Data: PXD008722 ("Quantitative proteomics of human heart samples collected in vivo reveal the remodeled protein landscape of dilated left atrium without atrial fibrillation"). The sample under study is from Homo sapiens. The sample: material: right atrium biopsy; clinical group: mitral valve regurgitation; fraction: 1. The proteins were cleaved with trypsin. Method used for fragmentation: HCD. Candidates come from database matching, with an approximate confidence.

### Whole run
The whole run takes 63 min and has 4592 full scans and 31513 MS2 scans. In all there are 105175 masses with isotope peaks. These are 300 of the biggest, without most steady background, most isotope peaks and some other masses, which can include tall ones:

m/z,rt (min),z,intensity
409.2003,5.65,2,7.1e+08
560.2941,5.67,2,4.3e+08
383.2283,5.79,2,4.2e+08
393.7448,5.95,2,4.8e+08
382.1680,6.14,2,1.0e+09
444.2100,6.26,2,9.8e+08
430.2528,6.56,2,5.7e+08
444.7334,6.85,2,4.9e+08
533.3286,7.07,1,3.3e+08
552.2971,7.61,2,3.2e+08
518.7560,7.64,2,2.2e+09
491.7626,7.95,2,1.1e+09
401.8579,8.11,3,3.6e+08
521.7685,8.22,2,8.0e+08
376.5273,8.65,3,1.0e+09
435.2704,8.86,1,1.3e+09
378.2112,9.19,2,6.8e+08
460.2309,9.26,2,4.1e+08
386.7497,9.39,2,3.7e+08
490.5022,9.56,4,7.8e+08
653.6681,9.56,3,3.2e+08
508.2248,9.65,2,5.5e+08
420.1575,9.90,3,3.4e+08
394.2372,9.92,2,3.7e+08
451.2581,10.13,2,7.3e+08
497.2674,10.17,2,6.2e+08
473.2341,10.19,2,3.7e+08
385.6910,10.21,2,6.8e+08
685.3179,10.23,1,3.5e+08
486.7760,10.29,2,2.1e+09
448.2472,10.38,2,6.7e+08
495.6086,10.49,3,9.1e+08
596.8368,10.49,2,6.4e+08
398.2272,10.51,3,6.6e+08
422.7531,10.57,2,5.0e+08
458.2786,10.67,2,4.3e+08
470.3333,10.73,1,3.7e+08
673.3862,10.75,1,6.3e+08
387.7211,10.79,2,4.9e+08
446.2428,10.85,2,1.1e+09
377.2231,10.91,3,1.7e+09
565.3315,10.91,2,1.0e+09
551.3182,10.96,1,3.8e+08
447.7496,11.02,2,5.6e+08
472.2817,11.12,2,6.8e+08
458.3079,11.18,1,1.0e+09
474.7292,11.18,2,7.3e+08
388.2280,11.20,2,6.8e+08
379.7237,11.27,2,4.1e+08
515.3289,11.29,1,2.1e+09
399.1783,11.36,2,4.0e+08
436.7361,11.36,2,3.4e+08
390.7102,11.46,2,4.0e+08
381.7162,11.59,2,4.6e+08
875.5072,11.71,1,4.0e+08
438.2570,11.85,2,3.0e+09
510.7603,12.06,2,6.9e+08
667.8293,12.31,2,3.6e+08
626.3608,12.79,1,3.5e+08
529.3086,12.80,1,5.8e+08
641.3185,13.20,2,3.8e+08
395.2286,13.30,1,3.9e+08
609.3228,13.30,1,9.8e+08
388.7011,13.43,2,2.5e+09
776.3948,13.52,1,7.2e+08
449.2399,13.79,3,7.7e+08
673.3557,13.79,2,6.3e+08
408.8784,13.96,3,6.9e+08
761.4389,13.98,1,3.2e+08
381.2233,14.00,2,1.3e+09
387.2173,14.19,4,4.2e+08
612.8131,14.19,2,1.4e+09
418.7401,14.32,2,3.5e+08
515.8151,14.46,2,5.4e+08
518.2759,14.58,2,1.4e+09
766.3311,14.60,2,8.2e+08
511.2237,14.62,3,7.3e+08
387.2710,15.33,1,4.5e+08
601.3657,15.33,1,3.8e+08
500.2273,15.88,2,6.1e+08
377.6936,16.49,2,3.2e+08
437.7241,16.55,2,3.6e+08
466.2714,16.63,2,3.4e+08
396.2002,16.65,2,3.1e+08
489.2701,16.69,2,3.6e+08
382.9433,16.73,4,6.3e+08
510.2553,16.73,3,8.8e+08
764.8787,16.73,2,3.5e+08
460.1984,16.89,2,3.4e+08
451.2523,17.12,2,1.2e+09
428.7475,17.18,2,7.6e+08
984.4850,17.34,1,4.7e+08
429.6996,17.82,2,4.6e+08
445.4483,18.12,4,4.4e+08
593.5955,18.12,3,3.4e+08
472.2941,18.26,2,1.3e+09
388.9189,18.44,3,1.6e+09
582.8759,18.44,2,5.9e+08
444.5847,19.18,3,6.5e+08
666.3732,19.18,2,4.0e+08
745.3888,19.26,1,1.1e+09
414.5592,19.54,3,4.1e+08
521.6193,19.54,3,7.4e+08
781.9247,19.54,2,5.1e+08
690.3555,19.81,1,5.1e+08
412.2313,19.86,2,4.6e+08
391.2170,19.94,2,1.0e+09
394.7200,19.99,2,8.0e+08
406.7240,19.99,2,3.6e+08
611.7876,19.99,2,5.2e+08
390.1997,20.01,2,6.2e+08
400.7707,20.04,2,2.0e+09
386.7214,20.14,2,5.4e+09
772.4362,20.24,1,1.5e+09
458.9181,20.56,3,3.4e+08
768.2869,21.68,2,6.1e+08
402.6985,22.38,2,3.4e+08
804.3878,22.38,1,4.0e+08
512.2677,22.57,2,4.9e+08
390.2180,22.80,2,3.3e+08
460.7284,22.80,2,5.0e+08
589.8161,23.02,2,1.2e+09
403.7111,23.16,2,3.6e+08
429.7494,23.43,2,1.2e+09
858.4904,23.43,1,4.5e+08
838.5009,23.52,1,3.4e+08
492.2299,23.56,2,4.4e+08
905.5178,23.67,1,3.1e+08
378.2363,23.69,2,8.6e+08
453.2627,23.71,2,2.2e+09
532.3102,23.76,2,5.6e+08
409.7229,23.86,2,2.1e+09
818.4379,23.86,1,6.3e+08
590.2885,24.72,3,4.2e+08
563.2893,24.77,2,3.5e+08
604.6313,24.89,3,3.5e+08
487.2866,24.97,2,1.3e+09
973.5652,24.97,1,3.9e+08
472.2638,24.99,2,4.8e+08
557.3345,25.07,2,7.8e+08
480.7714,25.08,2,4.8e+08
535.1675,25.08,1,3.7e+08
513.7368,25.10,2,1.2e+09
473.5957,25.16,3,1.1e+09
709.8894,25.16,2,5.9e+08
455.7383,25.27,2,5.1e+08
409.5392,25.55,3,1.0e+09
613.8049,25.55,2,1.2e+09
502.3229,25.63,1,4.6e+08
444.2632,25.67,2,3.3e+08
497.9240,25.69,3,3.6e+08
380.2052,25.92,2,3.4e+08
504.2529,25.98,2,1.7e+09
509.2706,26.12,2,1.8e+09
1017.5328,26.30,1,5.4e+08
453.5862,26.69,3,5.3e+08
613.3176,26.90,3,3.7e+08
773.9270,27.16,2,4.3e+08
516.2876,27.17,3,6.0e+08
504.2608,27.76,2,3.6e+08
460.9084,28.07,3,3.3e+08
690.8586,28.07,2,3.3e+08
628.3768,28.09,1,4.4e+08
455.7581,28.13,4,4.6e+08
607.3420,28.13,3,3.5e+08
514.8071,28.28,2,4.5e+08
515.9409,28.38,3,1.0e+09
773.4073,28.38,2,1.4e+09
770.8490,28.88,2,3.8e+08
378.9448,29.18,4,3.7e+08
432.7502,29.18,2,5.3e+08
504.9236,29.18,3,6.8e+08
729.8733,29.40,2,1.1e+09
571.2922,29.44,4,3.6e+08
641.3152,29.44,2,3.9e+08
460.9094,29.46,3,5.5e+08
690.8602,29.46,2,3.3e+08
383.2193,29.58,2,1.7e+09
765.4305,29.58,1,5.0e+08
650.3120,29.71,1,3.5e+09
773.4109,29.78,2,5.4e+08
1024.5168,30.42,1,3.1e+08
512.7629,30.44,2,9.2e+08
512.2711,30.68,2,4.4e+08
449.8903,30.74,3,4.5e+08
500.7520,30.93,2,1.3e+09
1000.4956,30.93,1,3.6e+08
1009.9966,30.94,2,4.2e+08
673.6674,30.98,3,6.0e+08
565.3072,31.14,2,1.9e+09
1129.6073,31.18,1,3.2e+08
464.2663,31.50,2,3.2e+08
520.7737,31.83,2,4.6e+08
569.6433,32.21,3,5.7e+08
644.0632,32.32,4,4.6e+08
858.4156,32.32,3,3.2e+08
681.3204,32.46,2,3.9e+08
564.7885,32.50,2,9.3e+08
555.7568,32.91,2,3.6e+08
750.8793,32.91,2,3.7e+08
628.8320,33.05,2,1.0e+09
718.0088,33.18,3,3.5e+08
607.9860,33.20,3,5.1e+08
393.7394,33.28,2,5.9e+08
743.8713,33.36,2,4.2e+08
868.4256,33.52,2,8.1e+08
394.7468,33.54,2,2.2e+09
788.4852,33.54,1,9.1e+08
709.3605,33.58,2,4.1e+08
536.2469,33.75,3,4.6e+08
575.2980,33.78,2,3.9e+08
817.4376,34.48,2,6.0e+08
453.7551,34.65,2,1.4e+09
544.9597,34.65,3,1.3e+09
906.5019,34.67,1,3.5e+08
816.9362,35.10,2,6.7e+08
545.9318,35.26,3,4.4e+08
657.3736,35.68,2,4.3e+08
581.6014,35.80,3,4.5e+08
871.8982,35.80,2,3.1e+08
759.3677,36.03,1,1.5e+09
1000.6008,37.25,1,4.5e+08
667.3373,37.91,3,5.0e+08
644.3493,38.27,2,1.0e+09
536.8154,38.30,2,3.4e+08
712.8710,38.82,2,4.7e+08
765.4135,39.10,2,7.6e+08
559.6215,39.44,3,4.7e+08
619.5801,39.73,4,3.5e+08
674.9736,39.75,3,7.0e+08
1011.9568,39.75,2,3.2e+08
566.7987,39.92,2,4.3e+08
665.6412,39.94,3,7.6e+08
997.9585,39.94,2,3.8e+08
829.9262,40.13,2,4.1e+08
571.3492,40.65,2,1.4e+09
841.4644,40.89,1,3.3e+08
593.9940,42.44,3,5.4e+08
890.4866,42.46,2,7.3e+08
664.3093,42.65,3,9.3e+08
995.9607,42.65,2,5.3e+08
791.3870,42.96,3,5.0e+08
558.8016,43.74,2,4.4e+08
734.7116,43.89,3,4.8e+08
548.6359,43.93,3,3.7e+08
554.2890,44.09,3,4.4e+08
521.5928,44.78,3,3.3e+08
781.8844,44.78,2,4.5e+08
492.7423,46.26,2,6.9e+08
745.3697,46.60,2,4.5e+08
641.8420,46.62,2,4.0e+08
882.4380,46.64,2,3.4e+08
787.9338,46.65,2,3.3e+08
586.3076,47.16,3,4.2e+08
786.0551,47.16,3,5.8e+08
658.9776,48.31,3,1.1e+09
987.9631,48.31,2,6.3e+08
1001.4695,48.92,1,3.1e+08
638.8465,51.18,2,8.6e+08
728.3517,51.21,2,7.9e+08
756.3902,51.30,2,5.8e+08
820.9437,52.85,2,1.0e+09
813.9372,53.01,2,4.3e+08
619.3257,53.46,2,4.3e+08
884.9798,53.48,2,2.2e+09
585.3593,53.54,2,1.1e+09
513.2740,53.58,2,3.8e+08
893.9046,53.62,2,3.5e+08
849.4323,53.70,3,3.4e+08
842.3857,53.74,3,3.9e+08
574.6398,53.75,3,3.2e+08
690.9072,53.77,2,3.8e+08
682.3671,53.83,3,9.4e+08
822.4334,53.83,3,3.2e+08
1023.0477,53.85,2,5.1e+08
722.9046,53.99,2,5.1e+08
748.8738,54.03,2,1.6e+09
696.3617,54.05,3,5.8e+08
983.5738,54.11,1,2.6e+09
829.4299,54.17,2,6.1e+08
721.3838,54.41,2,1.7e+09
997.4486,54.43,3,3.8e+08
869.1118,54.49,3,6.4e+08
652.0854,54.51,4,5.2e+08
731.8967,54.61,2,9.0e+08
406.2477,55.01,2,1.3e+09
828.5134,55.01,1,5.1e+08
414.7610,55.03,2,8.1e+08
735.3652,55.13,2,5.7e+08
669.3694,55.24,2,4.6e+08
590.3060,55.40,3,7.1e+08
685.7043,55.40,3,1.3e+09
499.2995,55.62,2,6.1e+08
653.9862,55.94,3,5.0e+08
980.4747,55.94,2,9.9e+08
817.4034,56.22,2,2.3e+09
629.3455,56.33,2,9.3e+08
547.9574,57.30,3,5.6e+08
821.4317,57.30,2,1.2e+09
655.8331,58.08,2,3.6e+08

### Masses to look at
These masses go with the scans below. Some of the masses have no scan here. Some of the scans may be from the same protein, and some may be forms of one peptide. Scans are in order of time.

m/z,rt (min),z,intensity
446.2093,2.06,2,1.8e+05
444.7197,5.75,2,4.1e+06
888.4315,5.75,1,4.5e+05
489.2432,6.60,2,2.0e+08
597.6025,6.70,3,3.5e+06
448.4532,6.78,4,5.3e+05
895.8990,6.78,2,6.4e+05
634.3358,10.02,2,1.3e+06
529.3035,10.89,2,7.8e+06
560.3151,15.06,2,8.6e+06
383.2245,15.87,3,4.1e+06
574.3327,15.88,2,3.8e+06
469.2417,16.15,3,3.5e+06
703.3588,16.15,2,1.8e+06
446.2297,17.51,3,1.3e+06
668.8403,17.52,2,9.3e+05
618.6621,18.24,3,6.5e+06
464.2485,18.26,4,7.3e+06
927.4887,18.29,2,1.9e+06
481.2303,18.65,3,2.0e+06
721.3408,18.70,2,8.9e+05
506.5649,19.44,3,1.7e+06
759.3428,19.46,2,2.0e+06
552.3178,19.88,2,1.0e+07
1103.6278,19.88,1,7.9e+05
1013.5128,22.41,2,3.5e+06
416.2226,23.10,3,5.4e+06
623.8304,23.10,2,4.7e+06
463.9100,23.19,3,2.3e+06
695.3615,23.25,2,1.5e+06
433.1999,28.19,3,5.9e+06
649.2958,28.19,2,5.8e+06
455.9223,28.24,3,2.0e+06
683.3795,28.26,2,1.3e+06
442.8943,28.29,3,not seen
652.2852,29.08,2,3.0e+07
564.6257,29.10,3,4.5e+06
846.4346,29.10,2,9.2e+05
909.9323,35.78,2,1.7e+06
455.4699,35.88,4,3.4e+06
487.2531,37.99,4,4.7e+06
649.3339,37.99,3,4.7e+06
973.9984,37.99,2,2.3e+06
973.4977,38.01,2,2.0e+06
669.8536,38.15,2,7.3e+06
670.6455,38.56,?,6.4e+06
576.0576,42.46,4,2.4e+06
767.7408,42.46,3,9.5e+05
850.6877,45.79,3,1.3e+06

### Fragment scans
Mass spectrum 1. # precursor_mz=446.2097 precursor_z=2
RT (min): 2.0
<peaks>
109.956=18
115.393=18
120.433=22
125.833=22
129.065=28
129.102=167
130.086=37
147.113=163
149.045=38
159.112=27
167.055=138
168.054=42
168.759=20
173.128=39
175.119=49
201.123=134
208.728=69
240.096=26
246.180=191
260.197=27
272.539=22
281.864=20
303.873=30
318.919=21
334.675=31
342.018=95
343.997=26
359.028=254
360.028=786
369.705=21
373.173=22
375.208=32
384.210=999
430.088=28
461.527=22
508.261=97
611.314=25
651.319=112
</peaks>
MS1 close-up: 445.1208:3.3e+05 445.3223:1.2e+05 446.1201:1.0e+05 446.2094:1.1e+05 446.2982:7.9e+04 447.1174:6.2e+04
Candidate: not identified

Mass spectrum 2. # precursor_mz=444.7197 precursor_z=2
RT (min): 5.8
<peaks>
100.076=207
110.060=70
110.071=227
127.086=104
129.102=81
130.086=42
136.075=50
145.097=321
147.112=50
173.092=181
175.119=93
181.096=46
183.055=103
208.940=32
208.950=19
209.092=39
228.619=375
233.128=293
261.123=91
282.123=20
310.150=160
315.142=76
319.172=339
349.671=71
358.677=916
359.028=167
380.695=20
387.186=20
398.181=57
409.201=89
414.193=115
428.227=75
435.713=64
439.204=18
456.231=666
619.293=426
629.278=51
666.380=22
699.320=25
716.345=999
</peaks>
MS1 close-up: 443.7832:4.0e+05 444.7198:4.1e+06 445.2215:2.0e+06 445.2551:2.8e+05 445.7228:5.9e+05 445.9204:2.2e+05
Candidate: ATPYHGSR
Confidence: 99%
Next best: none found
Interpreted peaks: {"y1": 175.119, "y3": 319.172, "y4": 456.231, "y4^2+": 228.619, "y5": 619.293, "y5^2+": 310.150, "y6": 716.345, "y6^2+": 358.677, "y7^2+": 409.201, "b2": 173.092, "y4-17": 439.204, "y6-17": 699.320, "y6-18^2+": 349.671, "a2": 145.097, "p-18^2+": 435.713, "int PY-28": 233.128, "int PY": 261.123, "int PYH": 398.181, "imm(H)": 110.071, "imm(Y)": 136.075}

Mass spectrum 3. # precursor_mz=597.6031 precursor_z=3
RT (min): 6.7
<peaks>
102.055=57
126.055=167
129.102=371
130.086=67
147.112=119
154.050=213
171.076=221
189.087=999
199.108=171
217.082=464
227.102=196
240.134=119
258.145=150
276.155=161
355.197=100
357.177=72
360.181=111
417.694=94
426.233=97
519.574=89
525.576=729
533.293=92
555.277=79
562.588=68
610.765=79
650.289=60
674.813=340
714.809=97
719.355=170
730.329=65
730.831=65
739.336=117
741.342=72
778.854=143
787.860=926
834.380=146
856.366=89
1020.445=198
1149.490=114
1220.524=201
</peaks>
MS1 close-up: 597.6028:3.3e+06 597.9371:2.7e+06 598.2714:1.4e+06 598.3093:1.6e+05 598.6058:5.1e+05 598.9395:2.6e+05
Candidate: SEPEKAEGEDGEKEEK
Confidence: 99%
Next best: none found
Interpreted peaks: {"y1": 147.112, "y2": 276.155, "y4": 533.293, "y6": 719.355, "y6^2+": 360.181, "y7": 834.380, "y7^2+": 417.694, "y9": 1020.445, "y10": 1149.490, "y11": 1220.524, "y11^2+": 610.765, "y12^2+": 674.813, "y13^2+": 739.336, "y14^2+": 787.860, "y14^3+": 525.576, "b2": 217.082, "y1-18": 129.102, "y1-17": 130.086, "y2-18": 258.145, "y13-18^2+": 730.329, "y14-18^2+": 778.854, "a2": 189.087, "int EP-28": 199.108, "int EP": 227.102, "int PEK": 355.197, "int PEKA": 426.233, "int PEKAE": 555.277, "imm(E)": 102.055, "y13-18^2+ isotope": 730.831}

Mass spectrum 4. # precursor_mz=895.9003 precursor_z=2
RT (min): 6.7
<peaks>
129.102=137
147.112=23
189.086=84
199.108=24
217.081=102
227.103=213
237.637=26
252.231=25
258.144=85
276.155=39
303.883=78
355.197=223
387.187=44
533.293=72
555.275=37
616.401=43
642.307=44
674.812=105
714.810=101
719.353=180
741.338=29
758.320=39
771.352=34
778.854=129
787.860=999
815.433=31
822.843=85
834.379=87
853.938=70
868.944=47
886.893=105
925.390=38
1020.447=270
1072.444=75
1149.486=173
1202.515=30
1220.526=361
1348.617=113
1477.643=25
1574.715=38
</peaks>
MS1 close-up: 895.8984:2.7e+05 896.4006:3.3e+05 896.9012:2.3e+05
Same neutral mass as scan 3, in a different charge state and at about the same time. The peaks in common include scan 3's y4, y6, y7, y9, y10, y11, y12^2+ and y14^2+.
Candidate: SEPEKAEGEDGEKEEK
Confidence: 99%
Next best: none found
Interpreted peaks: {"y1": 147.112, "y2": 276.155, "y4": 533.293, "y6": 719.353, "y7": 834.379, "y9": 1020.447, "y10": 1149.486, "y11": 1220.526, "y12": 1348.617, "y12^2+": 674.812, "y14": 1574.715, "y14^2+": 787.860, "b2": 217.081, "b6": 642.307, "b7": 771.352, "b10": 1072.444, "b14^2+": 758.320, "b15^2+": 822.843, "y1-18": 129.102, "y2-18": 258.144, "y3-18": 387.187, "y11-18": 1202.515, "y14-18^2+": 778.854, "a2": 189.086, "p-18^2+": 886.893, "int EP-28": 199.108, "int EP": 227.103, "int PEK": 355.197, "int PEKAE": 555.275}

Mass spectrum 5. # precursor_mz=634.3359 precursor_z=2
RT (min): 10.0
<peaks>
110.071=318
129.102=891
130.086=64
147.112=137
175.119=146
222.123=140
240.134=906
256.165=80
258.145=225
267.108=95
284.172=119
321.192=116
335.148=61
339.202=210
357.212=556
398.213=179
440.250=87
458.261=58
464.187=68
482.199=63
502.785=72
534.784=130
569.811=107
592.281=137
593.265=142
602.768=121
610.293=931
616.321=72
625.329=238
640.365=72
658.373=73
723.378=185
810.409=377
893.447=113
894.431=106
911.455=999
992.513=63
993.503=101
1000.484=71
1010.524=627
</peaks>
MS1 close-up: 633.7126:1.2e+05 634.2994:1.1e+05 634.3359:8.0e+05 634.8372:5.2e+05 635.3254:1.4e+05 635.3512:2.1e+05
Candidate: EKVTSLPDNHK
Confidence: 99%
Next best: none found
Interpreted peaks: {"y1": 147.112, "y2": 284.172, "y3": 398.213, "y5": 610.293, "y6": 723.378, "y7": 810.409, "y8": 911.455, "y9": 1010.524, "y10^2+": 569.811, "b2": 258.145, "b3": 357.212, "b4": 458.261, "b6": 658.373, "y1-18": 129.102, "y1-17": 130.086, "y5-18": 592.281, "y5-17": 593.265, "y8-18": 893.447, "y8-17": 894.431, "y9-18": 992.513, "y9-17": 993.503, "b2-18": 240.134, "b3-18": 339.202, "b4-18": 440.250, "b6-18": 640.365, "p-18^2+": 625.329, "int PDNH": 464.187, "imm(H)": 110.071}

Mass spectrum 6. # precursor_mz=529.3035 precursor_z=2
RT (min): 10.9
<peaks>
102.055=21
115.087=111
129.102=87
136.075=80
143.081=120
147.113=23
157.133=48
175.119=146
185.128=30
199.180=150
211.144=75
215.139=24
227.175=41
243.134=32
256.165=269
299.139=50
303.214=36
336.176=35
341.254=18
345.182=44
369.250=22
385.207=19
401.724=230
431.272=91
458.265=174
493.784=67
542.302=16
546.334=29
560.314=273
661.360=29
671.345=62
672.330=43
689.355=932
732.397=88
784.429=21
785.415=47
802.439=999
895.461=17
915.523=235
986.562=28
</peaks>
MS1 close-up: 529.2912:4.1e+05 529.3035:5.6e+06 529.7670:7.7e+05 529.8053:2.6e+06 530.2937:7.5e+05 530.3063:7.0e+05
Candidate: AAIIEEQKR
Confidence: 99%
Next best: none found
Interpreted peaks: {"y1": 175.119, "y2": 303.214, "y3": 431.272, "y4": 560.314, "y5": 689.355, "y5^2+": 345.182, "y6": 802.439, "y6^2+": 401.724, "y7": 915.523, "y7^2+": 458.265, "y8": 986.562, "y8^2+": 493.784, "b2": 143.081, "b3": 256.165, "b4": 369.250, "y4-18": 542.302, "y5-18": 671.345, "y5-17": 672.330, "y5-18^2+": 336.176, "y6-18": 784.429, "y6-17": 785.415, "a2": 115.087, "a4": 341.254, "int AI-28": 157.133, "int AI": 185.128, "int II-28": 199.180, "int IE-28": 215.139, "int II": 227.175, "int IE": 243.134, "imm(E)": 102.055}

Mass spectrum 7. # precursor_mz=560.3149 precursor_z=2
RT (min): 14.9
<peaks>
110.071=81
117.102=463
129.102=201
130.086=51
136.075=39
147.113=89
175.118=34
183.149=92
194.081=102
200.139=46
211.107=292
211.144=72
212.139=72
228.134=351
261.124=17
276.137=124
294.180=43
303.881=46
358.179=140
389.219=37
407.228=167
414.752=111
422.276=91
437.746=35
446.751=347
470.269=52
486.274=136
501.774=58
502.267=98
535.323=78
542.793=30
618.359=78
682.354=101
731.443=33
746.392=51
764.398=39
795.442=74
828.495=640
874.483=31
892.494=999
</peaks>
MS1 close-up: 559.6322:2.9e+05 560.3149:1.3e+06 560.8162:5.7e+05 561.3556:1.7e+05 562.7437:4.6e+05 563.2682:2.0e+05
Candidate: VQPLM(ox)KPYK
Confidence: 99%
Next best: none found
Interpreted peaks: {"y1": 147.113, "y3": 407.228, "y4": 535.323, "y5": 682.354, "y6": 795.442, "y7": 892.494, "y7^2+": 446.751, "b2": 228.134, "y1-18": 129.102, "y1-17": 130.086, "y3-18": 389.219, "y5-64": 618.359, "y6-64": 731.443, "y7-64": 828.495, "y7-64^2+": 414.752, "y8-17^2+": 502.267, "b2-17": 211.107, "a2": 200.139, "int PL-28": 183.149, "int PL": 211.144, "int LM(ox)": 261.124, "int M(ox)K": 276.137, "int PLM(ox)": 358.179, "int PLM(ox)K": 486.274, "int PLM(ox)KPY": 746.392, "imm(Y)": 136.075}

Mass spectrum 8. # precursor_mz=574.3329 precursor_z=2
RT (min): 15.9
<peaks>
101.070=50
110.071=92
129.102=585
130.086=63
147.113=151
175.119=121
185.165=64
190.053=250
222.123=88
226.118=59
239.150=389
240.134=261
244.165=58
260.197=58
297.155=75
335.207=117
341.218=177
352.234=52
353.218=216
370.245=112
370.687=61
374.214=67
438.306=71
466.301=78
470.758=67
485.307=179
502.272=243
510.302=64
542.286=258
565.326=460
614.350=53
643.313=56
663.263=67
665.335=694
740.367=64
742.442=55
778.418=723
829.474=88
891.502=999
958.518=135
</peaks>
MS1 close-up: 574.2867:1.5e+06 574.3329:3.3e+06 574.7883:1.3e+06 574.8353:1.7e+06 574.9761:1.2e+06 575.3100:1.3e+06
Candidate: QKLLYQQAR
Confidence: 99%
Next best: none found
Interpreted peaks: {"y1": 175.119, "y3": 374.214, "y4": 502.272, "y5": 665.335, "y6": 778.418, "y7": 891.502, "y8^2+": 510.302, "b3": 370.245, "b2-18": 239.150, "b2-17": 240.134, "b3-18": 352.234, "b3-17": 353.218, "b4-17": 466.301, "a1": 101.070, "p-18^2+": 565.326}

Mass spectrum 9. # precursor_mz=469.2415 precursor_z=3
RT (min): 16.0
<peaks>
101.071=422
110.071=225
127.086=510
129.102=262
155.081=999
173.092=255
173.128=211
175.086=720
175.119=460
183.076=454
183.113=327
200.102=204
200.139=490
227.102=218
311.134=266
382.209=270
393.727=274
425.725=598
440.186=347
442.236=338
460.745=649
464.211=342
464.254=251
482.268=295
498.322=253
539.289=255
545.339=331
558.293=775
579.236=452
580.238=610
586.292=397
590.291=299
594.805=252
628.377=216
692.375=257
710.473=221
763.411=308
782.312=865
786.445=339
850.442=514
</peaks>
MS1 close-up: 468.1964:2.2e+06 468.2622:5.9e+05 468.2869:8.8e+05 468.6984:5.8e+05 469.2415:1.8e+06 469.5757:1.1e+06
Candidate: EAQNLSAM(ox)EIRK
Confidence: 99%
Next best: none found
Interpreted peaks: {"y4": 545.339, "y5": 692.375, "y6": 763.411, "y6^2+": 382.209, "y7": 850.442, "y7^2+": 425.725, "y8^2+": 482.268, "y9^2+": 539.289, "y1-18": 129.102, "y3-17^2+": 200.139, "y5-64": 628.377, "y7-64": 786.445, "y7-64^2+": 393.727, "y10-17^2+": 594.805, "b2-18": 183.076, "b3-18": 311.134, "a2": 173.092, "imm(Q)": 101.071}

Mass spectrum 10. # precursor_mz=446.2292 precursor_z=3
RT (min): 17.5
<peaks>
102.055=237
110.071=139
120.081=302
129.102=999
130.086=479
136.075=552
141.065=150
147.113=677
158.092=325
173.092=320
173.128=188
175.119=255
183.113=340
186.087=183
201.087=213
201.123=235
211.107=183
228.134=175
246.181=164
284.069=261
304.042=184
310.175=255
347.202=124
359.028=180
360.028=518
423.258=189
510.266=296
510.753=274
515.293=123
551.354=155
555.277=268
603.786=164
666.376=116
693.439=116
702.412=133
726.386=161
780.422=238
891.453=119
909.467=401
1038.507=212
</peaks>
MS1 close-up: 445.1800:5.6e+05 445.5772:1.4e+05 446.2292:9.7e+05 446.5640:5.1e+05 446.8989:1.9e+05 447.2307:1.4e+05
Candidate: LNAEENDKLYK
Confidence: 99%
Next best: none found
Interpreted peaks: {"y1": 147.113, "y2": 310.175, "y3": 423.258, "y4": 551.354, "y5": 666.376, "y6": 780.422, "y7": 909.467, "y8": 1038.507, "y9^2+": 555.277, "b2": 228.134, "y1-18": 129.102, "y1-17": 130.086, "y7-18": 891.453, "y8-18^2+": 510.753, "y10-17^2+": 603.786, "b2-17": 211.107, "int NA-28": 158.092, "int AE-28": 173.092, "int NA": 186.087, "int AE": 201.087, "imm(E)": 102.055, "imm(Y)": 136.075}

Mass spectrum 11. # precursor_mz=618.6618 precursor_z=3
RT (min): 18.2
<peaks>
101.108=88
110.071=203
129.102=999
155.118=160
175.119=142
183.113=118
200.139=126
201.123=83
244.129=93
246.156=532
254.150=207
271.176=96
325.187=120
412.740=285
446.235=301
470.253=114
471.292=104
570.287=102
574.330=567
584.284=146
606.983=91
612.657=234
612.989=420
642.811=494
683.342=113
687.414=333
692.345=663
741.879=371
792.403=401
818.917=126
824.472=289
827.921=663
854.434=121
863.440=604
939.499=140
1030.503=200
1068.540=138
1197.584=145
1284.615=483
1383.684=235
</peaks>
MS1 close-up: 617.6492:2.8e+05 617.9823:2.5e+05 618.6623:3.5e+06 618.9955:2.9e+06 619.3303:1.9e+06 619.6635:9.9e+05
Candidate: KAATVVSEEDHLKAEAR
Confidence: 99%
Next best: none found
Interpreted peaks: {"y1": 175.119, "y2": 246.156, "y4": 446.235, "y5": 574.330, "y6": 687.414, "y7": 824.472, "y7^2+": 412.740, "y8": 939.499, "y8^2+": 470.253, "y9": 1068.540, "y10": 1197.584, "y11": 1284.615, "y11^2+": 642.811, "y12": 1383.684, "y12^2+": 692.345, "y13^2+": 741.879, "y14^2+": 792.403, "y15^2+": 827.921, "y16^2+": 863.440, "b2": 200.139, "b3": 271.176, "b5": 471.292, "b10": 1030.503, "b11^2+": 584.284, "y12-18^2+": 683.342, "y15-18^2+": 818.917, "y16-18^2+": 854.434, "b2-17": 183.113, "b3-17": 254.150, "a1": 101.108, "p-18^3+": 612.657, "p-17^3+": 612.989, "int TV": 201.123, "int AAT": 244.129, "imm(H)": 110.071}

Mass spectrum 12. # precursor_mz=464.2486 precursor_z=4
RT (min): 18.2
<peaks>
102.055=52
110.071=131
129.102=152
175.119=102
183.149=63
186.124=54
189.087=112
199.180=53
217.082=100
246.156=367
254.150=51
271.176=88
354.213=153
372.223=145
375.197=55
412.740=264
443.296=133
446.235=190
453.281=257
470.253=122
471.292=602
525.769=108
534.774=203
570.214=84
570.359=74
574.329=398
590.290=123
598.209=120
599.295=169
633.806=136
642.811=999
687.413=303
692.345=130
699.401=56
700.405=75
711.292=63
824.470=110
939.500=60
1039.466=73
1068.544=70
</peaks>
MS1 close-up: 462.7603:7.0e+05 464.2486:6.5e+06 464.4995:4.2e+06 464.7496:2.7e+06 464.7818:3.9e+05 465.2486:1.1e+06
The same neutral mass as scan 11, at another charge and at about the same time. Shared peaks include scan 11's y6, y7, y7^2+, y8, y8^2+, y9, y11^2+ and y12^2+.
Candidate: KAATVVSEEDHLKAEAR
Confidence: 99%
Next best: none found
Interpreted peaks: {"y1": 175.119, "y2": 246.156, "y3": 375.197, "y4": 446.235, "y5": 574.329, "y6": 687.413, "y7": 824.470, "y7^2+": 412.740, "y8": 939.500, "y8^2+": 470.253, "y9": 1068.544, "y9^2+": 534.774, "y10^2+": 599.295, "y11^2+": 642.811, "y12^2+": 692.345, "b3": 271.176, "b4": 372.223, "b5": 471.292, "b6": 570.359, "y9-18^2+": 525.769, "y10-18^2+": 590.290, "y11-18^2+": 633.806, "b3-17": 254.150, "b4-18": 354.213, "b5-18": 453.281, "a5": 443.296, "int SE-28": 189.087, "int SE": 217.082, "imm(E)": 102.055, "imm(H)": 110.071}

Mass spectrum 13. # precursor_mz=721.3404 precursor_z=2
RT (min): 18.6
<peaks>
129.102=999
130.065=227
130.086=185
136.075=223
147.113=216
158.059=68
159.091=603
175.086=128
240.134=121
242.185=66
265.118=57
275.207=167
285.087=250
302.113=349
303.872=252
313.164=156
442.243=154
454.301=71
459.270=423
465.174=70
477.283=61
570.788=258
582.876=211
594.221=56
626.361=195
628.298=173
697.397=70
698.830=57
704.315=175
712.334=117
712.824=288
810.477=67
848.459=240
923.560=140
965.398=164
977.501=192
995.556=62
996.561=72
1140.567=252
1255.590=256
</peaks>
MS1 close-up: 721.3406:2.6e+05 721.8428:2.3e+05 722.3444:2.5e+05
Candidate: WDYEKNEW(ox)KK
Confidence: 90%
Next best: none found
Interpreted peaks: {"y1": 147.113, "y2": 275.207, "y3": 477.283, "y6": 848.459, "y7": 977.501, "y8": 1140.567, "y8^2+": 570.788, "y9": 1255.590, "y9^2+": 628.298, "b2": 302.113, "b3": 465.174, "b4": 594.221, "b7": 965.398, "y1-18": 129.102, "y1-17": 130.086, "y3-18": 459.270, "p-18^2+": 712.334, "p-17^2+": 712.824, "imm(Y)": 136.075, "imm(W)": 159.091}

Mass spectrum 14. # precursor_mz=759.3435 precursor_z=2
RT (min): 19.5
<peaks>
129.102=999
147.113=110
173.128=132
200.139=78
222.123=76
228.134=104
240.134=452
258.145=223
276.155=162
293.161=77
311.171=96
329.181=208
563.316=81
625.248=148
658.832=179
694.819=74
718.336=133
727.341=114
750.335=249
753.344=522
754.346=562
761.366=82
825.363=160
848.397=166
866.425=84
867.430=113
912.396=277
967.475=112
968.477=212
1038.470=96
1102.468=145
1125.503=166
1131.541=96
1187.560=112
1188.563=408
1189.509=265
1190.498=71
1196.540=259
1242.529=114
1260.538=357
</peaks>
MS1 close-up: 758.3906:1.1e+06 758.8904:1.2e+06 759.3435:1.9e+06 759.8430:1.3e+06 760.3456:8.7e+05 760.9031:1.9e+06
Candidate: EKASW(kyn)SSLSM(ox)DEK
Confidence: 90%
Next best: none found
Interpreted peaks: {"y1": 147.113, "y2": 276.155, "y5": 625.248, "y7": 825.363, "y8": 912.396, "y9": 1102.468, "y10": 1189.509, "y11": 1260.538, "y12^2+": 694.819, "b2": 258.145, "b3": 329.181, "b11": 1242.529, "y1-18": 129.102, "y7-64": 761.366, "y8-64": 848.397, "y9-64": 1038.470, "y10-64": 1125.503, "y11-64": 1196.540, "b2-18": 240.134, "b3-18": 311.171, "p-64^2+": 727.341, "p-18^2+": 750.335}

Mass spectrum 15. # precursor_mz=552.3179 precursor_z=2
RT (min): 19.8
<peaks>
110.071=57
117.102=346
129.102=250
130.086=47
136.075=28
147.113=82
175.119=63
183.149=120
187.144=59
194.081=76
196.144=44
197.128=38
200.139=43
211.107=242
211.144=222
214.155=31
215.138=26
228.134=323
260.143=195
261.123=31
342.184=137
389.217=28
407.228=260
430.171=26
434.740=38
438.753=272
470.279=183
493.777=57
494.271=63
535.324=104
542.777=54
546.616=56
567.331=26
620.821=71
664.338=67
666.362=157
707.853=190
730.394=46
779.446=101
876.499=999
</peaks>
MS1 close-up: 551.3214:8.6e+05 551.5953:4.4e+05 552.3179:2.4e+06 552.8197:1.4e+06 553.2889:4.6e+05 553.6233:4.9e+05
Relative to scan 7, the neutral mass is about 15.99 Da lighter. The peaks in common include scan 7's b2, y1, y3 and y4. Shifted by that mass, divided by the ion's charge: that scan's y5 to 666.362, y6 to 779.446, y7 to 876.499, y7^2+ to 438.753.
Candidate: VQPLMKPYK
Confidence: 99%
Next best: none found
Interpreted peaks: {"y1": 147.113, "y3": 407.228, "y4": 535.324, "y5": 666.362, "y6": 779.446, "y7": 876.499, "y7^2+": 438.753, "b2": 228.134, "y1-18": 129.102, "y1-17": 130.086, "y8-17^2+": 494.271, "b2-17": 211.107, "b7-17^2+": 389.217, "a2": 200.139, "int PL-28": 183.149, "int PL": 211.144, "int MK": 260.143, "int PY": 261.123, "int PLM": 342.184, "int PLMK": 470.279, "int PLMKP": 567.331, "int PLMKPY": 730.394, "imm(Y)": 136.075}

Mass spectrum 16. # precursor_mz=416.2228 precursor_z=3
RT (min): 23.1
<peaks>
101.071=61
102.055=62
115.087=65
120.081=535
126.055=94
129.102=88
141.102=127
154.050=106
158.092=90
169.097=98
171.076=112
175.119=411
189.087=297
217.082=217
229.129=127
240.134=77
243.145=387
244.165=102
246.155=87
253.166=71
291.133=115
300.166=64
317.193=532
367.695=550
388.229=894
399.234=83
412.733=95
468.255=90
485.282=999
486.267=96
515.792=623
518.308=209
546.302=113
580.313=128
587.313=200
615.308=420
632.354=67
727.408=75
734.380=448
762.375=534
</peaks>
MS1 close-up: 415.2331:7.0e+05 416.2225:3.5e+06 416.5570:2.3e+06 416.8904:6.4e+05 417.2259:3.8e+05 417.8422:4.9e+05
Candidate: SELREFPAAAR
Confidence: 99%
Next best: none found
Interpreted peaks: {"y1": 175.119, "y2": 246.155, "y3": 317.193, "y4": 388.229, "y5": 485.282, "y5^2+": 243.145, "y6": 632.354, "y9^2+": 515.792, "y10^2+": 580.313, "b2": 217.082, "b4": 486.267, "b5": 615.308, "b6": 762.375, "y1-17": 158.092, "y2-17": 229.129, "y3-17": 300.166, "b4-18": 468.255, "a2": 189.087, "a5": 587.313, "a6": 734.380, "int PA-28": 141.102, "int PA": 169.097, "int PAA": 240.134, "int ELR": 399.234, "int LREF": 546.302, "imm(E)": 102.055, "imm(F)": 120.081}

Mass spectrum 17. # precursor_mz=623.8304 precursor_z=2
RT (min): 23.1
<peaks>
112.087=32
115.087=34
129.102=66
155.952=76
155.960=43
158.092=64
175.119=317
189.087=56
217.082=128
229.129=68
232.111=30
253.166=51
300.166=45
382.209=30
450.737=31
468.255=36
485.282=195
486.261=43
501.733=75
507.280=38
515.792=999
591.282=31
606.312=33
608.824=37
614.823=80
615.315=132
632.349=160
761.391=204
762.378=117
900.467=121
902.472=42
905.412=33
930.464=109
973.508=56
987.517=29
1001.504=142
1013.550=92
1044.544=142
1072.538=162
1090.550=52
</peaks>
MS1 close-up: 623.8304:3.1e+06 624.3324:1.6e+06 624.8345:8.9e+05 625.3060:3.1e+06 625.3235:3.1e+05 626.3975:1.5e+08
The same neutral mass as scan 16, in a different charge state and at about the same time. Recurring here: scan 16's b2, b4, b6, y1, y5, y6 and y9^2+.
Candidate: SELREFPAAAR
Confidence: 99%
Next best: none found
Interpreted peaks: {"y1": 175.119, "y5": 485.282, "y6": 632.349, "y7": 761.391, "y9^2+": 515.792, "b2": 217.082, "b4": 486.261, "b6": 762.378, "b8": 930.464, "b9": 1001.504, "b10": 1072.538, "y1-17": 158.092, "y2-17": 229.129, "y3-17": 300.166, "y8-17": 900.467, "y8-17^2+": 450.737, "y9-17": 1013.550, "y9-17^2+": 507.280, "b4-18": 468.255, "a2": 189.087, "a8": 902.472, "a9": 973.508, "a10": 1044.544, "p-18^2+": 614.823, "imm(R-17)": 112.087}

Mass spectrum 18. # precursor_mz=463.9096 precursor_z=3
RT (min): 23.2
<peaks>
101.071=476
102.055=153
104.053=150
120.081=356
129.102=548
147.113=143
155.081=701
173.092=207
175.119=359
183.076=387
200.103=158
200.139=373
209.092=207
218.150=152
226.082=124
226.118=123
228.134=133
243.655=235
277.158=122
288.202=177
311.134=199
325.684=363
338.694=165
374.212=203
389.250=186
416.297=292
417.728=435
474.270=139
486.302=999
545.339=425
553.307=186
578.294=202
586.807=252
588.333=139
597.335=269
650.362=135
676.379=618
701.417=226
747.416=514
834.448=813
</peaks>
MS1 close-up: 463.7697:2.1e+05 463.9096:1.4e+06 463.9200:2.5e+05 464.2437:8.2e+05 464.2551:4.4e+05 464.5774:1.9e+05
Relative to scan 9, this peptide measures about 16.00 Da lighter. Recurring here: scan 9's y4. Shifted by that mass, divided by the ion's charge: scan 9's y5 to 676.379, y6 to 747.416, y6^2+ to 374.212, y7 to 834.448, y7^2+ to 417.728.
Candidate: EAQNLSAMEIRK
Confidence: 99%
Next best: none found
Interpreted peaks: {"y1": 147.113, "y3": 416.297, "y4": 545.339, "y5": 676.379, "y5^2+": 338.694, "y6": 747.416, "y6^2+": 374.212, "y7": 834.448, "y7^2+": 417.728, "y8^2+": 474.270, "y1-18": 129.102, "y3-17^2+": 200.139, "y10-17^2+": 586.807, "b2-18": 183.076, "b3-18": 311.134, "a1": 102.055, "a2": 173.092, "int AQ": 200.103, "int NL": 228.134, "imm(Q)": 101.071, "imm(M)": 104.053}

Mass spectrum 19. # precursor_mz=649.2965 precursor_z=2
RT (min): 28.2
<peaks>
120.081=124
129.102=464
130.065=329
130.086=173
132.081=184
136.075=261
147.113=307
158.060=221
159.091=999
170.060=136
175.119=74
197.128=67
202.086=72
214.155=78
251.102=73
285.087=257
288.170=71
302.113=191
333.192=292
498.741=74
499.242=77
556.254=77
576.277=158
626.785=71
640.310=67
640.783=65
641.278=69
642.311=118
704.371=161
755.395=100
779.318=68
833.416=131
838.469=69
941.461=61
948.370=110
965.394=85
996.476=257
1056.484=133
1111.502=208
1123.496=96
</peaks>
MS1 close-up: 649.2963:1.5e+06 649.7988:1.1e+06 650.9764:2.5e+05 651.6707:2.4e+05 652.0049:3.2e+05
Relative to scan 13, the neutral mass is about 144.09 Da lighter. Shared peaks include that scan's b2, b7 and y1. Shifted by that mass, divided by the ion's charge: that scan's y3 to 333.192 (y2 here), y6 to 704.371 (y5 here), y7 to 833.416 (y6 here), y8 to 996.476 (y7 here), y8^2+ to 498.741 (y7^2+ here).
Candidate: WDYEKNEWK
Confidence: 99%
Next best: none found
Interpreted peaks: {"y1": 147.113, "y2": 333.192, "y4": 576.277, "y5": 704.371, "y6": 833.416, "y7": 996.476, "y7^2+": 498.741, "y8": 1111.502, "y8^2+": 556.254, "b2": 302.113, "b7": 965.394, "y1-18": 129.102, "y1-17": 130.086, "b7-17": 948.370, "p-17^2+": 640.783, "imm(Y)": 136.075, "imm(W)": 159.091, "y7^2+ isotope": 499.242}

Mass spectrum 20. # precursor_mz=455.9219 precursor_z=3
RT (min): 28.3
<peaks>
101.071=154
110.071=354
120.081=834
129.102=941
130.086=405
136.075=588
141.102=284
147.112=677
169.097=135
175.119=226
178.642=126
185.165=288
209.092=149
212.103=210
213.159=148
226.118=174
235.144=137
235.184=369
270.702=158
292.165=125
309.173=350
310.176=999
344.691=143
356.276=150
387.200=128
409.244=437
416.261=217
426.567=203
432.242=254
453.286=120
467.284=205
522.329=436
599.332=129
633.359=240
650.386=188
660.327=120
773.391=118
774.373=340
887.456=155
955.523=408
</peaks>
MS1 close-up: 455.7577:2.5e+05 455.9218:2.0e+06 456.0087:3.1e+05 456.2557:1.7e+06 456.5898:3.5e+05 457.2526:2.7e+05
Candidate: APNKGTFQIVYK
Confidence: 99%
Next best: none found
Interpreted peaks: {"y1": 147.112, "y2": 310.176, "y3": 409.244, "y4": 522.329, "y5": 650.386, "y8": 955.523, "y10^2+": 599.332, "y11^3+": 432.242, "b2": 169.097, "y1-18": 129.102, "y1-17": 130.086, "y2-18": 292.165, "y5-17": 633.359, "b5-17^2+": 226.118, "a2": 141.102, "int IV-28": 185.165, "int PN": 212.103, "int IV": 213.159, "imm(Q)": 101.071, "imm(F)": 120.081, "imm(Y)": 136.075}
Apparently also in the isolation window: RKVLAIDHLNEDQLR [z=4] - y1 175.119, y3 416.261, y5 660.327, y6 774.373, y7 887.456

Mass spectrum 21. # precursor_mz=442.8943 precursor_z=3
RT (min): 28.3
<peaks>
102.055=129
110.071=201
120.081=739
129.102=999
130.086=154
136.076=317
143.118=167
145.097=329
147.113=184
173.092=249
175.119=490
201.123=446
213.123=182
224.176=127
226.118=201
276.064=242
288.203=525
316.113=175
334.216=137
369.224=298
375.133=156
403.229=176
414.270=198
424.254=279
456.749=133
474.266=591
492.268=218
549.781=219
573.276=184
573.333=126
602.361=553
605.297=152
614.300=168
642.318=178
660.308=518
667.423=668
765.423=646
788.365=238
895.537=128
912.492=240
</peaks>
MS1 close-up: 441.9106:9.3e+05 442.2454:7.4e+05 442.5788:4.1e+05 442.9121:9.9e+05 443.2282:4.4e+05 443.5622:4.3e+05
Candidate: VEDAFYKGELR
Confidence: 99%
Next best: none found
Interpreted peaks: {"y1": 175.119, "y2": 288.203, "y4": 474.266, "y5": 602.361, "y6": 765.423, "y7": 912.492, "y7^2+": 456.749, "y8^2+": 492.268, "y9^2+": 549.781, "y10^2+": 614.300, "y10-18^2+": 605.297, "a2": 201.123, "int EDA": 316.113, "imm(E)": 102.055, "imm(F)": 120.081, "imm(Y)": 136.076}

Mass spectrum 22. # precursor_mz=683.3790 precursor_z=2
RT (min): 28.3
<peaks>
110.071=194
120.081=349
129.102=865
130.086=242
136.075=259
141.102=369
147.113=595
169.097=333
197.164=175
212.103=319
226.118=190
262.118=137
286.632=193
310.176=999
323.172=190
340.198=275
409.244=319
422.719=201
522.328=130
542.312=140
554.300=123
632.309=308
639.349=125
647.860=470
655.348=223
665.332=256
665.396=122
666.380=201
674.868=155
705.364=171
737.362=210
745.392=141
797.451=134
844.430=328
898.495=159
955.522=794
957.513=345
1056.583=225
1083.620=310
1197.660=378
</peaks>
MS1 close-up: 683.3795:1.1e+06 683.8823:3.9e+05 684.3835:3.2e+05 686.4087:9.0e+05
The same neutral mass as scan 20, at another charge and at about the same time. Shared peaks include that scan's b2, y1, y2, y3, y4 and y8.
Candidate: APNKGTFQIVYK
Confidence: 99%
Next best: none found
Interpreted peaks: {"y1": 147.113, "y2": 310.176, "y3": 409.244, "y4": 522.328, "y6": 797.451, "y7": 898.495, "y8": 955.522, "y9": 1083.620, "y9^2+": 542.312, "y10": 1197.660, "y11^2+": 647.860, "b2": 169.097, "b8": 844.430, "b8^2+": 422.719, "b9": 957.513, "b10": 1056.583, "y1-18": 129.102, "y1-17": 130.086, "y11-17^2+": 639.349, "a2": 141.102, "p-17^2+": 674.868, "int PN": 212.103, "int PNK": 340.198, "imm(F)": 120.081, "imm(Y)": 136.075}

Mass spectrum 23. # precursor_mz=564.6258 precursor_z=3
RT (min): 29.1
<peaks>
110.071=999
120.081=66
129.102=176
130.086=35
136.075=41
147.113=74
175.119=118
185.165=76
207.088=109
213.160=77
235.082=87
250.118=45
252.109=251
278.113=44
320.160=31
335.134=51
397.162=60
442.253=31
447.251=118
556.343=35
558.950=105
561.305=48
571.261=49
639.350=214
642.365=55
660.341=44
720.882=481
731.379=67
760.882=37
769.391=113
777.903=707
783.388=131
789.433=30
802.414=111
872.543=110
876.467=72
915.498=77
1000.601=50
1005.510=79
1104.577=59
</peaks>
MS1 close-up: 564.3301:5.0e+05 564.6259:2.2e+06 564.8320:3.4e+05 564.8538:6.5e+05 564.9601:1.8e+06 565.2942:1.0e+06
Candidate: HNYGVVESFTVQRR
Confidence: 90%
Next best: none found
Interpreted peaks: {"y1": 175.119, "y7^2+": 447.251, "y9^2+": 561.305, "y11^2+": 639.350, "y12^2+": 720.882, "y13^2+": 777.903, "b2": 252.109, "b5": 571.261, "y3-17": 442.253, "y5-17": 642.365, "y6-17": 789.433, "y7-17": 876.467, "y8-17": 1005.510, "y9-17": 1104.577, "y13-17^2+": 769.391, "b2-17": 235.082, "b3-18": 397.162, "p-17^3+": 558.950, "int NY-28": 250.118, "int NY": 278.113, "int YGV": 320.160, "int NYG": 335.134, "imm(H)": 110.071, "imm(F)": 120.081, "imm(Y)": 136.075}

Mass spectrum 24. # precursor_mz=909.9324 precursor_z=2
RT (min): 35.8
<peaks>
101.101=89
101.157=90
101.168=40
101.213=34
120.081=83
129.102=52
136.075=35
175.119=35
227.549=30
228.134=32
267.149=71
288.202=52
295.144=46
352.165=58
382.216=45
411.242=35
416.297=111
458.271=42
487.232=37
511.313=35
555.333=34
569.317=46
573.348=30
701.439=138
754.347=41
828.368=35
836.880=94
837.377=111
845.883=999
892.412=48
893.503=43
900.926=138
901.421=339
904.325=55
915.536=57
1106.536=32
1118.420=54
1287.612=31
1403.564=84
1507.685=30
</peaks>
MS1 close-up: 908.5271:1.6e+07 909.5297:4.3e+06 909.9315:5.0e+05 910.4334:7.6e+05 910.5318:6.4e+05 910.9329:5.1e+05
Candidate: FFGYC(cam)NDVDRELRK
Confidence: 90%
Next best: none found
Interpreted peaks: {"y3": 416.297, "y5": 701.439, "y7": 915.536, "y7^2+": 458.271, "b2": 295.144, "b3": 352.165, "b7": 904.325, "b9": 1118.420, "b11": 1403.564, "b13^2+": 836.880, "y1-18": 129.102, "y10-17": 1287.612, "y12-17": 1507.685, "y12-17^2+": 754.347, "b13-17^2+": 828.368, "a2": 267.149, "p-18^2+": 900.926, "p-17^2+": 901.421, "int RELR": 555.333, "imm(F)": 120.081, "imm(Y)": 136.075, "b13^2+ isotope": 837.377}

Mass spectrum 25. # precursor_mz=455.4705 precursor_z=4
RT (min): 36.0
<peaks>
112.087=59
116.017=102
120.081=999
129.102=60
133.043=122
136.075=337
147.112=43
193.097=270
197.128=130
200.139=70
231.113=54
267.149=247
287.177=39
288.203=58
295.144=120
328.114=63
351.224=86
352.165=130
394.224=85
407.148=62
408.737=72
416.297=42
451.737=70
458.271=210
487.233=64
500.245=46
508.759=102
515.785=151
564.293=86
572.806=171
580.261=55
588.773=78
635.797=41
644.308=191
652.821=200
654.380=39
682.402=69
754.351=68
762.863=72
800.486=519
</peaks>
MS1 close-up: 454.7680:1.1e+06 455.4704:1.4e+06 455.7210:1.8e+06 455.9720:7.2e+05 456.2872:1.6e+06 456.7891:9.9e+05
The same neutral mass as scan 24, in a different charge state and at about the same time. The peaks in common include scan 24's b2, b3, y3 and y7^2+.
Candidate: FFGYC(cam)NDVDRELRK
Confidence: 99%
Next best: none found
Interpreted peaks: {"y1": 147.112, "y3": 416.297, "y5^2+": 351.224, "y6^2+": 408.737, "y7^2+": 458.271, "y8^2+": 515.785, "y9^2+": 572.806, "y10^2+": 652.821, "y12^2+": 762.863, "b2": 295.144, "b3": 352.165, "y1-18": 129.102, "y3-17^2+": 200.139, "y9-17^2+": 564.293, "y10-17^2+": 644.308, "y12-17^2+": 754.351, "a2": 267.149, "int VDRE": 500.245, "imm(R-17)": 112.087, "imm(F)": 120.081, "imm(C(cam))": 133.043, "imm(Y)": 136.075}

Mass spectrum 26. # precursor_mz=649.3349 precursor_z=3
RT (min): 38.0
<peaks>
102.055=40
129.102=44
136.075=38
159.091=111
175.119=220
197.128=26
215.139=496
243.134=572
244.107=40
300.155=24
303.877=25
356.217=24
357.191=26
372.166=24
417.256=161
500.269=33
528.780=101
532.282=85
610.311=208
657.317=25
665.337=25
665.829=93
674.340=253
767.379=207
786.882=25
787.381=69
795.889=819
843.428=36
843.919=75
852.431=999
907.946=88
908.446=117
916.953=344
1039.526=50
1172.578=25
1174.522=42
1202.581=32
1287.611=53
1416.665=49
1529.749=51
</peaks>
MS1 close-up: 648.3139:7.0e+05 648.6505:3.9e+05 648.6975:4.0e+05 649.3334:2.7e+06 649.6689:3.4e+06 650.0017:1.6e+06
Candidate: IELGWQYGPVRDDNKR
Confidence: 99%
Next best: none found
Interpreted peaks: {"y1": 175.119, "y3": 417.256, "y4": 532.282, "y8^2+": 500.269, "y9^2+": 528.780, "y10^2+": 610.311, "y11^2+": 674.340, "y12^2+": 767.379, "y13^2+": 795.889, "y14^2+": 852.431, "y15^2+": 916.953, "b2": 243.134, "b3": 356.217, "y9-17": 1039.526, "y10-17": 1202.581, "y11-18^2+": 665.337, "y11-17^2+": 665.829, "y13-18^2+": 786.882, "y13-17^2+": 787.381, "y14-18^2+": 843.428, "y14-17^2+": 843.919, "y15-18^2+": 907.946, "y15-17^2+": 908.446, "a2": 215.139, "int PV": 197.128, "int GW": 244.107, "int ELG": 300.155, "int LGW": 357.191, "int GWQ": 372.166, "imm(E)": 102.055, "imm(Y)": 136.075, "imm(W)": 159.091}

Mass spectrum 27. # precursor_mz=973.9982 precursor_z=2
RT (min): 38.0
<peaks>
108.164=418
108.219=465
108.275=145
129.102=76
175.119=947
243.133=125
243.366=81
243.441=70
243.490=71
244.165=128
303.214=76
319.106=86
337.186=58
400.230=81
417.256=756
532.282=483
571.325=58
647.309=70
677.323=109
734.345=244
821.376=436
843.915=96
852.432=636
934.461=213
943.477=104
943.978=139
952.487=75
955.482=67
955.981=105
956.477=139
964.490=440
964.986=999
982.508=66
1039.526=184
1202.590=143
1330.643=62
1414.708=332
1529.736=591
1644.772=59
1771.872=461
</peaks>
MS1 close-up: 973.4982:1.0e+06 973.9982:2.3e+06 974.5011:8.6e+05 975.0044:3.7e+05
Candidate: IELGWQYGPVRDDNKR with an M+1 precursor
Confidence: 90%
Next best: none found
Interpreted peaks: {"y1": 175.119, "y2": 303.214, "y3": 417.256, "y4": 532.282, "y5": 647.309, "y14^2+": 852.432, "b2": 243.133, "b12": 1414.708, "b13": 1529.736, "b15": 1771.872, "y3-17": 400.230, "y8-17": 982.508, "y9-17": 1039.526, "y10-17": 1202.590, "y11-17": 1330.643, "y14-17^2+": 843.915, "p-18^2+": 964.490, "p-17^2+": 964.986}

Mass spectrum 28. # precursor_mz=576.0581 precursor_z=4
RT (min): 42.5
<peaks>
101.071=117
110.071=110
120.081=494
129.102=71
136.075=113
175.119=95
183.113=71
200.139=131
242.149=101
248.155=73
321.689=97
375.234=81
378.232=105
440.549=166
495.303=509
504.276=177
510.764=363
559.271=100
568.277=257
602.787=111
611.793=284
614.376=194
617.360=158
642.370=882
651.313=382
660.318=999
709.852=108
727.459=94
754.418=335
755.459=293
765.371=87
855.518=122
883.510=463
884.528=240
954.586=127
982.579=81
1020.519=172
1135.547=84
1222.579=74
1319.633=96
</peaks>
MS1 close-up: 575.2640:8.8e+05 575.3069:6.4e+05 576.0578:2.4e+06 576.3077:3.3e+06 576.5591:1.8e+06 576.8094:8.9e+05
Candidate: RLPQFLQVPSN(deam)HEHIEVTR
Confidence: 99%
Next best: none found
Interpreted peaks: {"y1": 175.119, "y3": 375.234, "y4": 504.276, "y5": 617.360, "y6": 754.418, "y8": 1020.519, "y8^2+": 510.764, "y9": 1135.547, "y9^2+": 568.277, "y10": 1222.579, "y10^2+": 611.793, "y11": 1319.633, "y11^2+": 660.318, "y11^3+": 440.549, "y12^2+": 709.852, "b4": 495.303, "b4^2+": 248.155, "b5": 642.370, "b5^2+": 321.689, "b6": 755.459, "b6^2+": 378.232, "b7": 883.510, "b8": 982.579, "y9-18^2+": 559.271, "y10-18^2+": 602.787, "y11-18^2+": 651.313, "y13-17^2+": 765.371, "a5": 614.376, "a6": 727.459, "a7": 855.518, "a8": 954.586, "int LQ": 242.149, "imm(Q)": 101.071, "imm(H)": 110.071, "imm(F)": 120.081}

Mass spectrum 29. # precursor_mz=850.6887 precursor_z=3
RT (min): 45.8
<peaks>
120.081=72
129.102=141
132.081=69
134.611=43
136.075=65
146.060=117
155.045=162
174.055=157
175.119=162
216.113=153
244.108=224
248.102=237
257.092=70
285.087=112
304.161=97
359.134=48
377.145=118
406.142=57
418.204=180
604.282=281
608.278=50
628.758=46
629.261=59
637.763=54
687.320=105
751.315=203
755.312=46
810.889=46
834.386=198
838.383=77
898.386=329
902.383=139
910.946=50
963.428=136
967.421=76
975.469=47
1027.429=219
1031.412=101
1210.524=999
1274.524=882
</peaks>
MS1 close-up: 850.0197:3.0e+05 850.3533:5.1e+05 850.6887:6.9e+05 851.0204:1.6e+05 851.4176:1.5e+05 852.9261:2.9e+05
Candidate: no reliable match

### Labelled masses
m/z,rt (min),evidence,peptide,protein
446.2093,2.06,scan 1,unassigned,-
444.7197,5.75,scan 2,ATPYHGSR,NDUFAF6
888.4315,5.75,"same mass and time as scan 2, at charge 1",ATPYHGSR,NDUFAF6
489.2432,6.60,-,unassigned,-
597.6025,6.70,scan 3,SEPEKAEGEDGEKEEK,RYR2
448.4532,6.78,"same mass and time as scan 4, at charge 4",SEPEKAEGEDGEKEEK,RYR2
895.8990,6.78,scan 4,SEPEKAEGEDGEKEEK,RYR2
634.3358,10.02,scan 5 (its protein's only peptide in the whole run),EKVTSLPDNHK,MAIP1 (rests on one peptide)
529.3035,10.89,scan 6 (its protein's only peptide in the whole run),AAIIEEQKR,CCDC91 (rests on one peptide)
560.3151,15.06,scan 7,VQPLM(ox)KPYK,RYR2
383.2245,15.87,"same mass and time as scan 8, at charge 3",QKLLYQQAR,RYR2
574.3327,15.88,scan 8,QKLLYQQAR,RYR2
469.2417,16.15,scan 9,EAQNLSAM(ox)EIRK,IARS2
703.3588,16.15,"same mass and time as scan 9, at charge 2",EAQNLSAM(ox)EIRK,IARS2
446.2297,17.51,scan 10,LNAEENDKLYK,SYNE2
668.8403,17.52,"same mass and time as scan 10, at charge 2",LNAEENDKLYK,SYNE2
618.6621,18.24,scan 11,KAATVVSEEDHLKAEAR,RYR2
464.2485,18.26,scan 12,KAATVVSEEDHLKAEAR,RYR2
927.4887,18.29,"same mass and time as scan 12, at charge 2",KAATVVSEEDHLKAEAR,RYR2
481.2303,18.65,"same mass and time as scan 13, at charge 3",WDYEKNEW(ox)KK,COX4I1
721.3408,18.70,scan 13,WDYEKNEW(ox)KK,COX4I1
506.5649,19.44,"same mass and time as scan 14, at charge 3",EKASW(kyn)SSLSM(ox)DEK,COX4I1
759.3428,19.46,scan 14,EKASW(kyn)SSLSM(ox)DEK,COX4I1
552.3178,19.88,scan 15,VQPLMKPYK,RYR2
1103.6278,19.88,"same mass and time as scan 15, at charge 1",VQPLMKPYK,RYR2
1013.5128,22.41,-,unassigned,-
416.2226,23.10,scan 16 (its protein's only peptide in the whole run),SELREFPAAAR,JMJD7 (or a close relative) (rests on one peptide)
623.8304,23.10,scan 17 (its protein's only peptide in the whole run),SELREFPAAAR,JMJD7 (or a close relative) (rests on one peptide)
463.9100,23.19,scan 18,EAQNLSAMEIRK,IARS2
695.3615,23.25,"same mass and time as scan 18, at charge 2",EAQNLSAMEIRK,IARS2
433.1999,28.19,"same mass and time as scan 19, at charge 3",WDYEKNEWK,COX4I1
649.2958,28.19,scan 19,WDYEKNEWK,COX4I1
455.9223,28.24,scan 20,APNKGTFQIVYK,THUMPD1
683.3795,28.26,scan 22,APNKGTFQIVYK,THUMPD1
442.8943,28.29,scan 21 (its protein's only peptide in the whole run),VEDAFYKGELR,MTRES1 (rests on one peptide)
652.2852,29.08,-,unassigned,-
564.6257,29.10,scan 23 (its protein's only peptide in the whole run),HNYGVVESFTVQRR,HLA-DRB1 (rests on one peptide)
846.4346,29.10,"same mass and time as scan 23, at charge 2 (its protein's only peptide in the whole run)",HNYGVVESFTVQRR,HLA-DRB1 (rests on one peptide)
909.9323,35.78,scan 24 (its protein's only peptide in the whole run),FFGYC(cam)NDVDRELRK,CMC2 (rests on one peptide)
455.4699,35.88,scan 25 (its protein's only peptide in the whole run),FFGYC(cam)NDVDRELRK,CMC2 (rests on one peptide)
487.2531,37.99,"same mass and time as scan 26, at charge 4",IELGWQYGPVRDDNKR,RYR2
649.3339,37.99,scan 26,IELGWQYGPVRDDNKR,RYR2
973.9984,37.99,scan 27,IELGWQYGPVRDDNKR with an M+1 precursor,RYR2
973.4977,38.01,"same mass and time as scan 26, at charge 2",IELGWQYGPVRDDNKR,RYR2
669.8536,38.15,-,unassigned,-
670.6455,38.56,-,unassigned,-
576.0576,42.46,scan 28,RLPQFLQVPSN(deam)HEHIEVTR,RYR2
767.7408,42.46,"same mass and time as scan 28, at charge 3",RLPQFLQVPSN(deam)HEHIEVTR,RYR2
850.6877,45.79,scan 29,unassigned,-

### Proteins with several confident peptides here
- Scans 3, 4, 7, 8, 11, 12, 15, 26, 27 and 28: 6 peptides of Ryanodine receptor 2 (RYR2, Q92736). These scans cover residues 898-913, 1254-1272, 2753-2761, 3329-3345, 3722-3730 and 4437-4452 of its 4967 residues.
- Scans 13, 14 and 19: 3 peptides of Cytochrome c oxidase subunit 4 isoform 1, mitochondrial (COX4I1, P13073). These scans cover residues 66-78 and 160-169 of its 169 residues.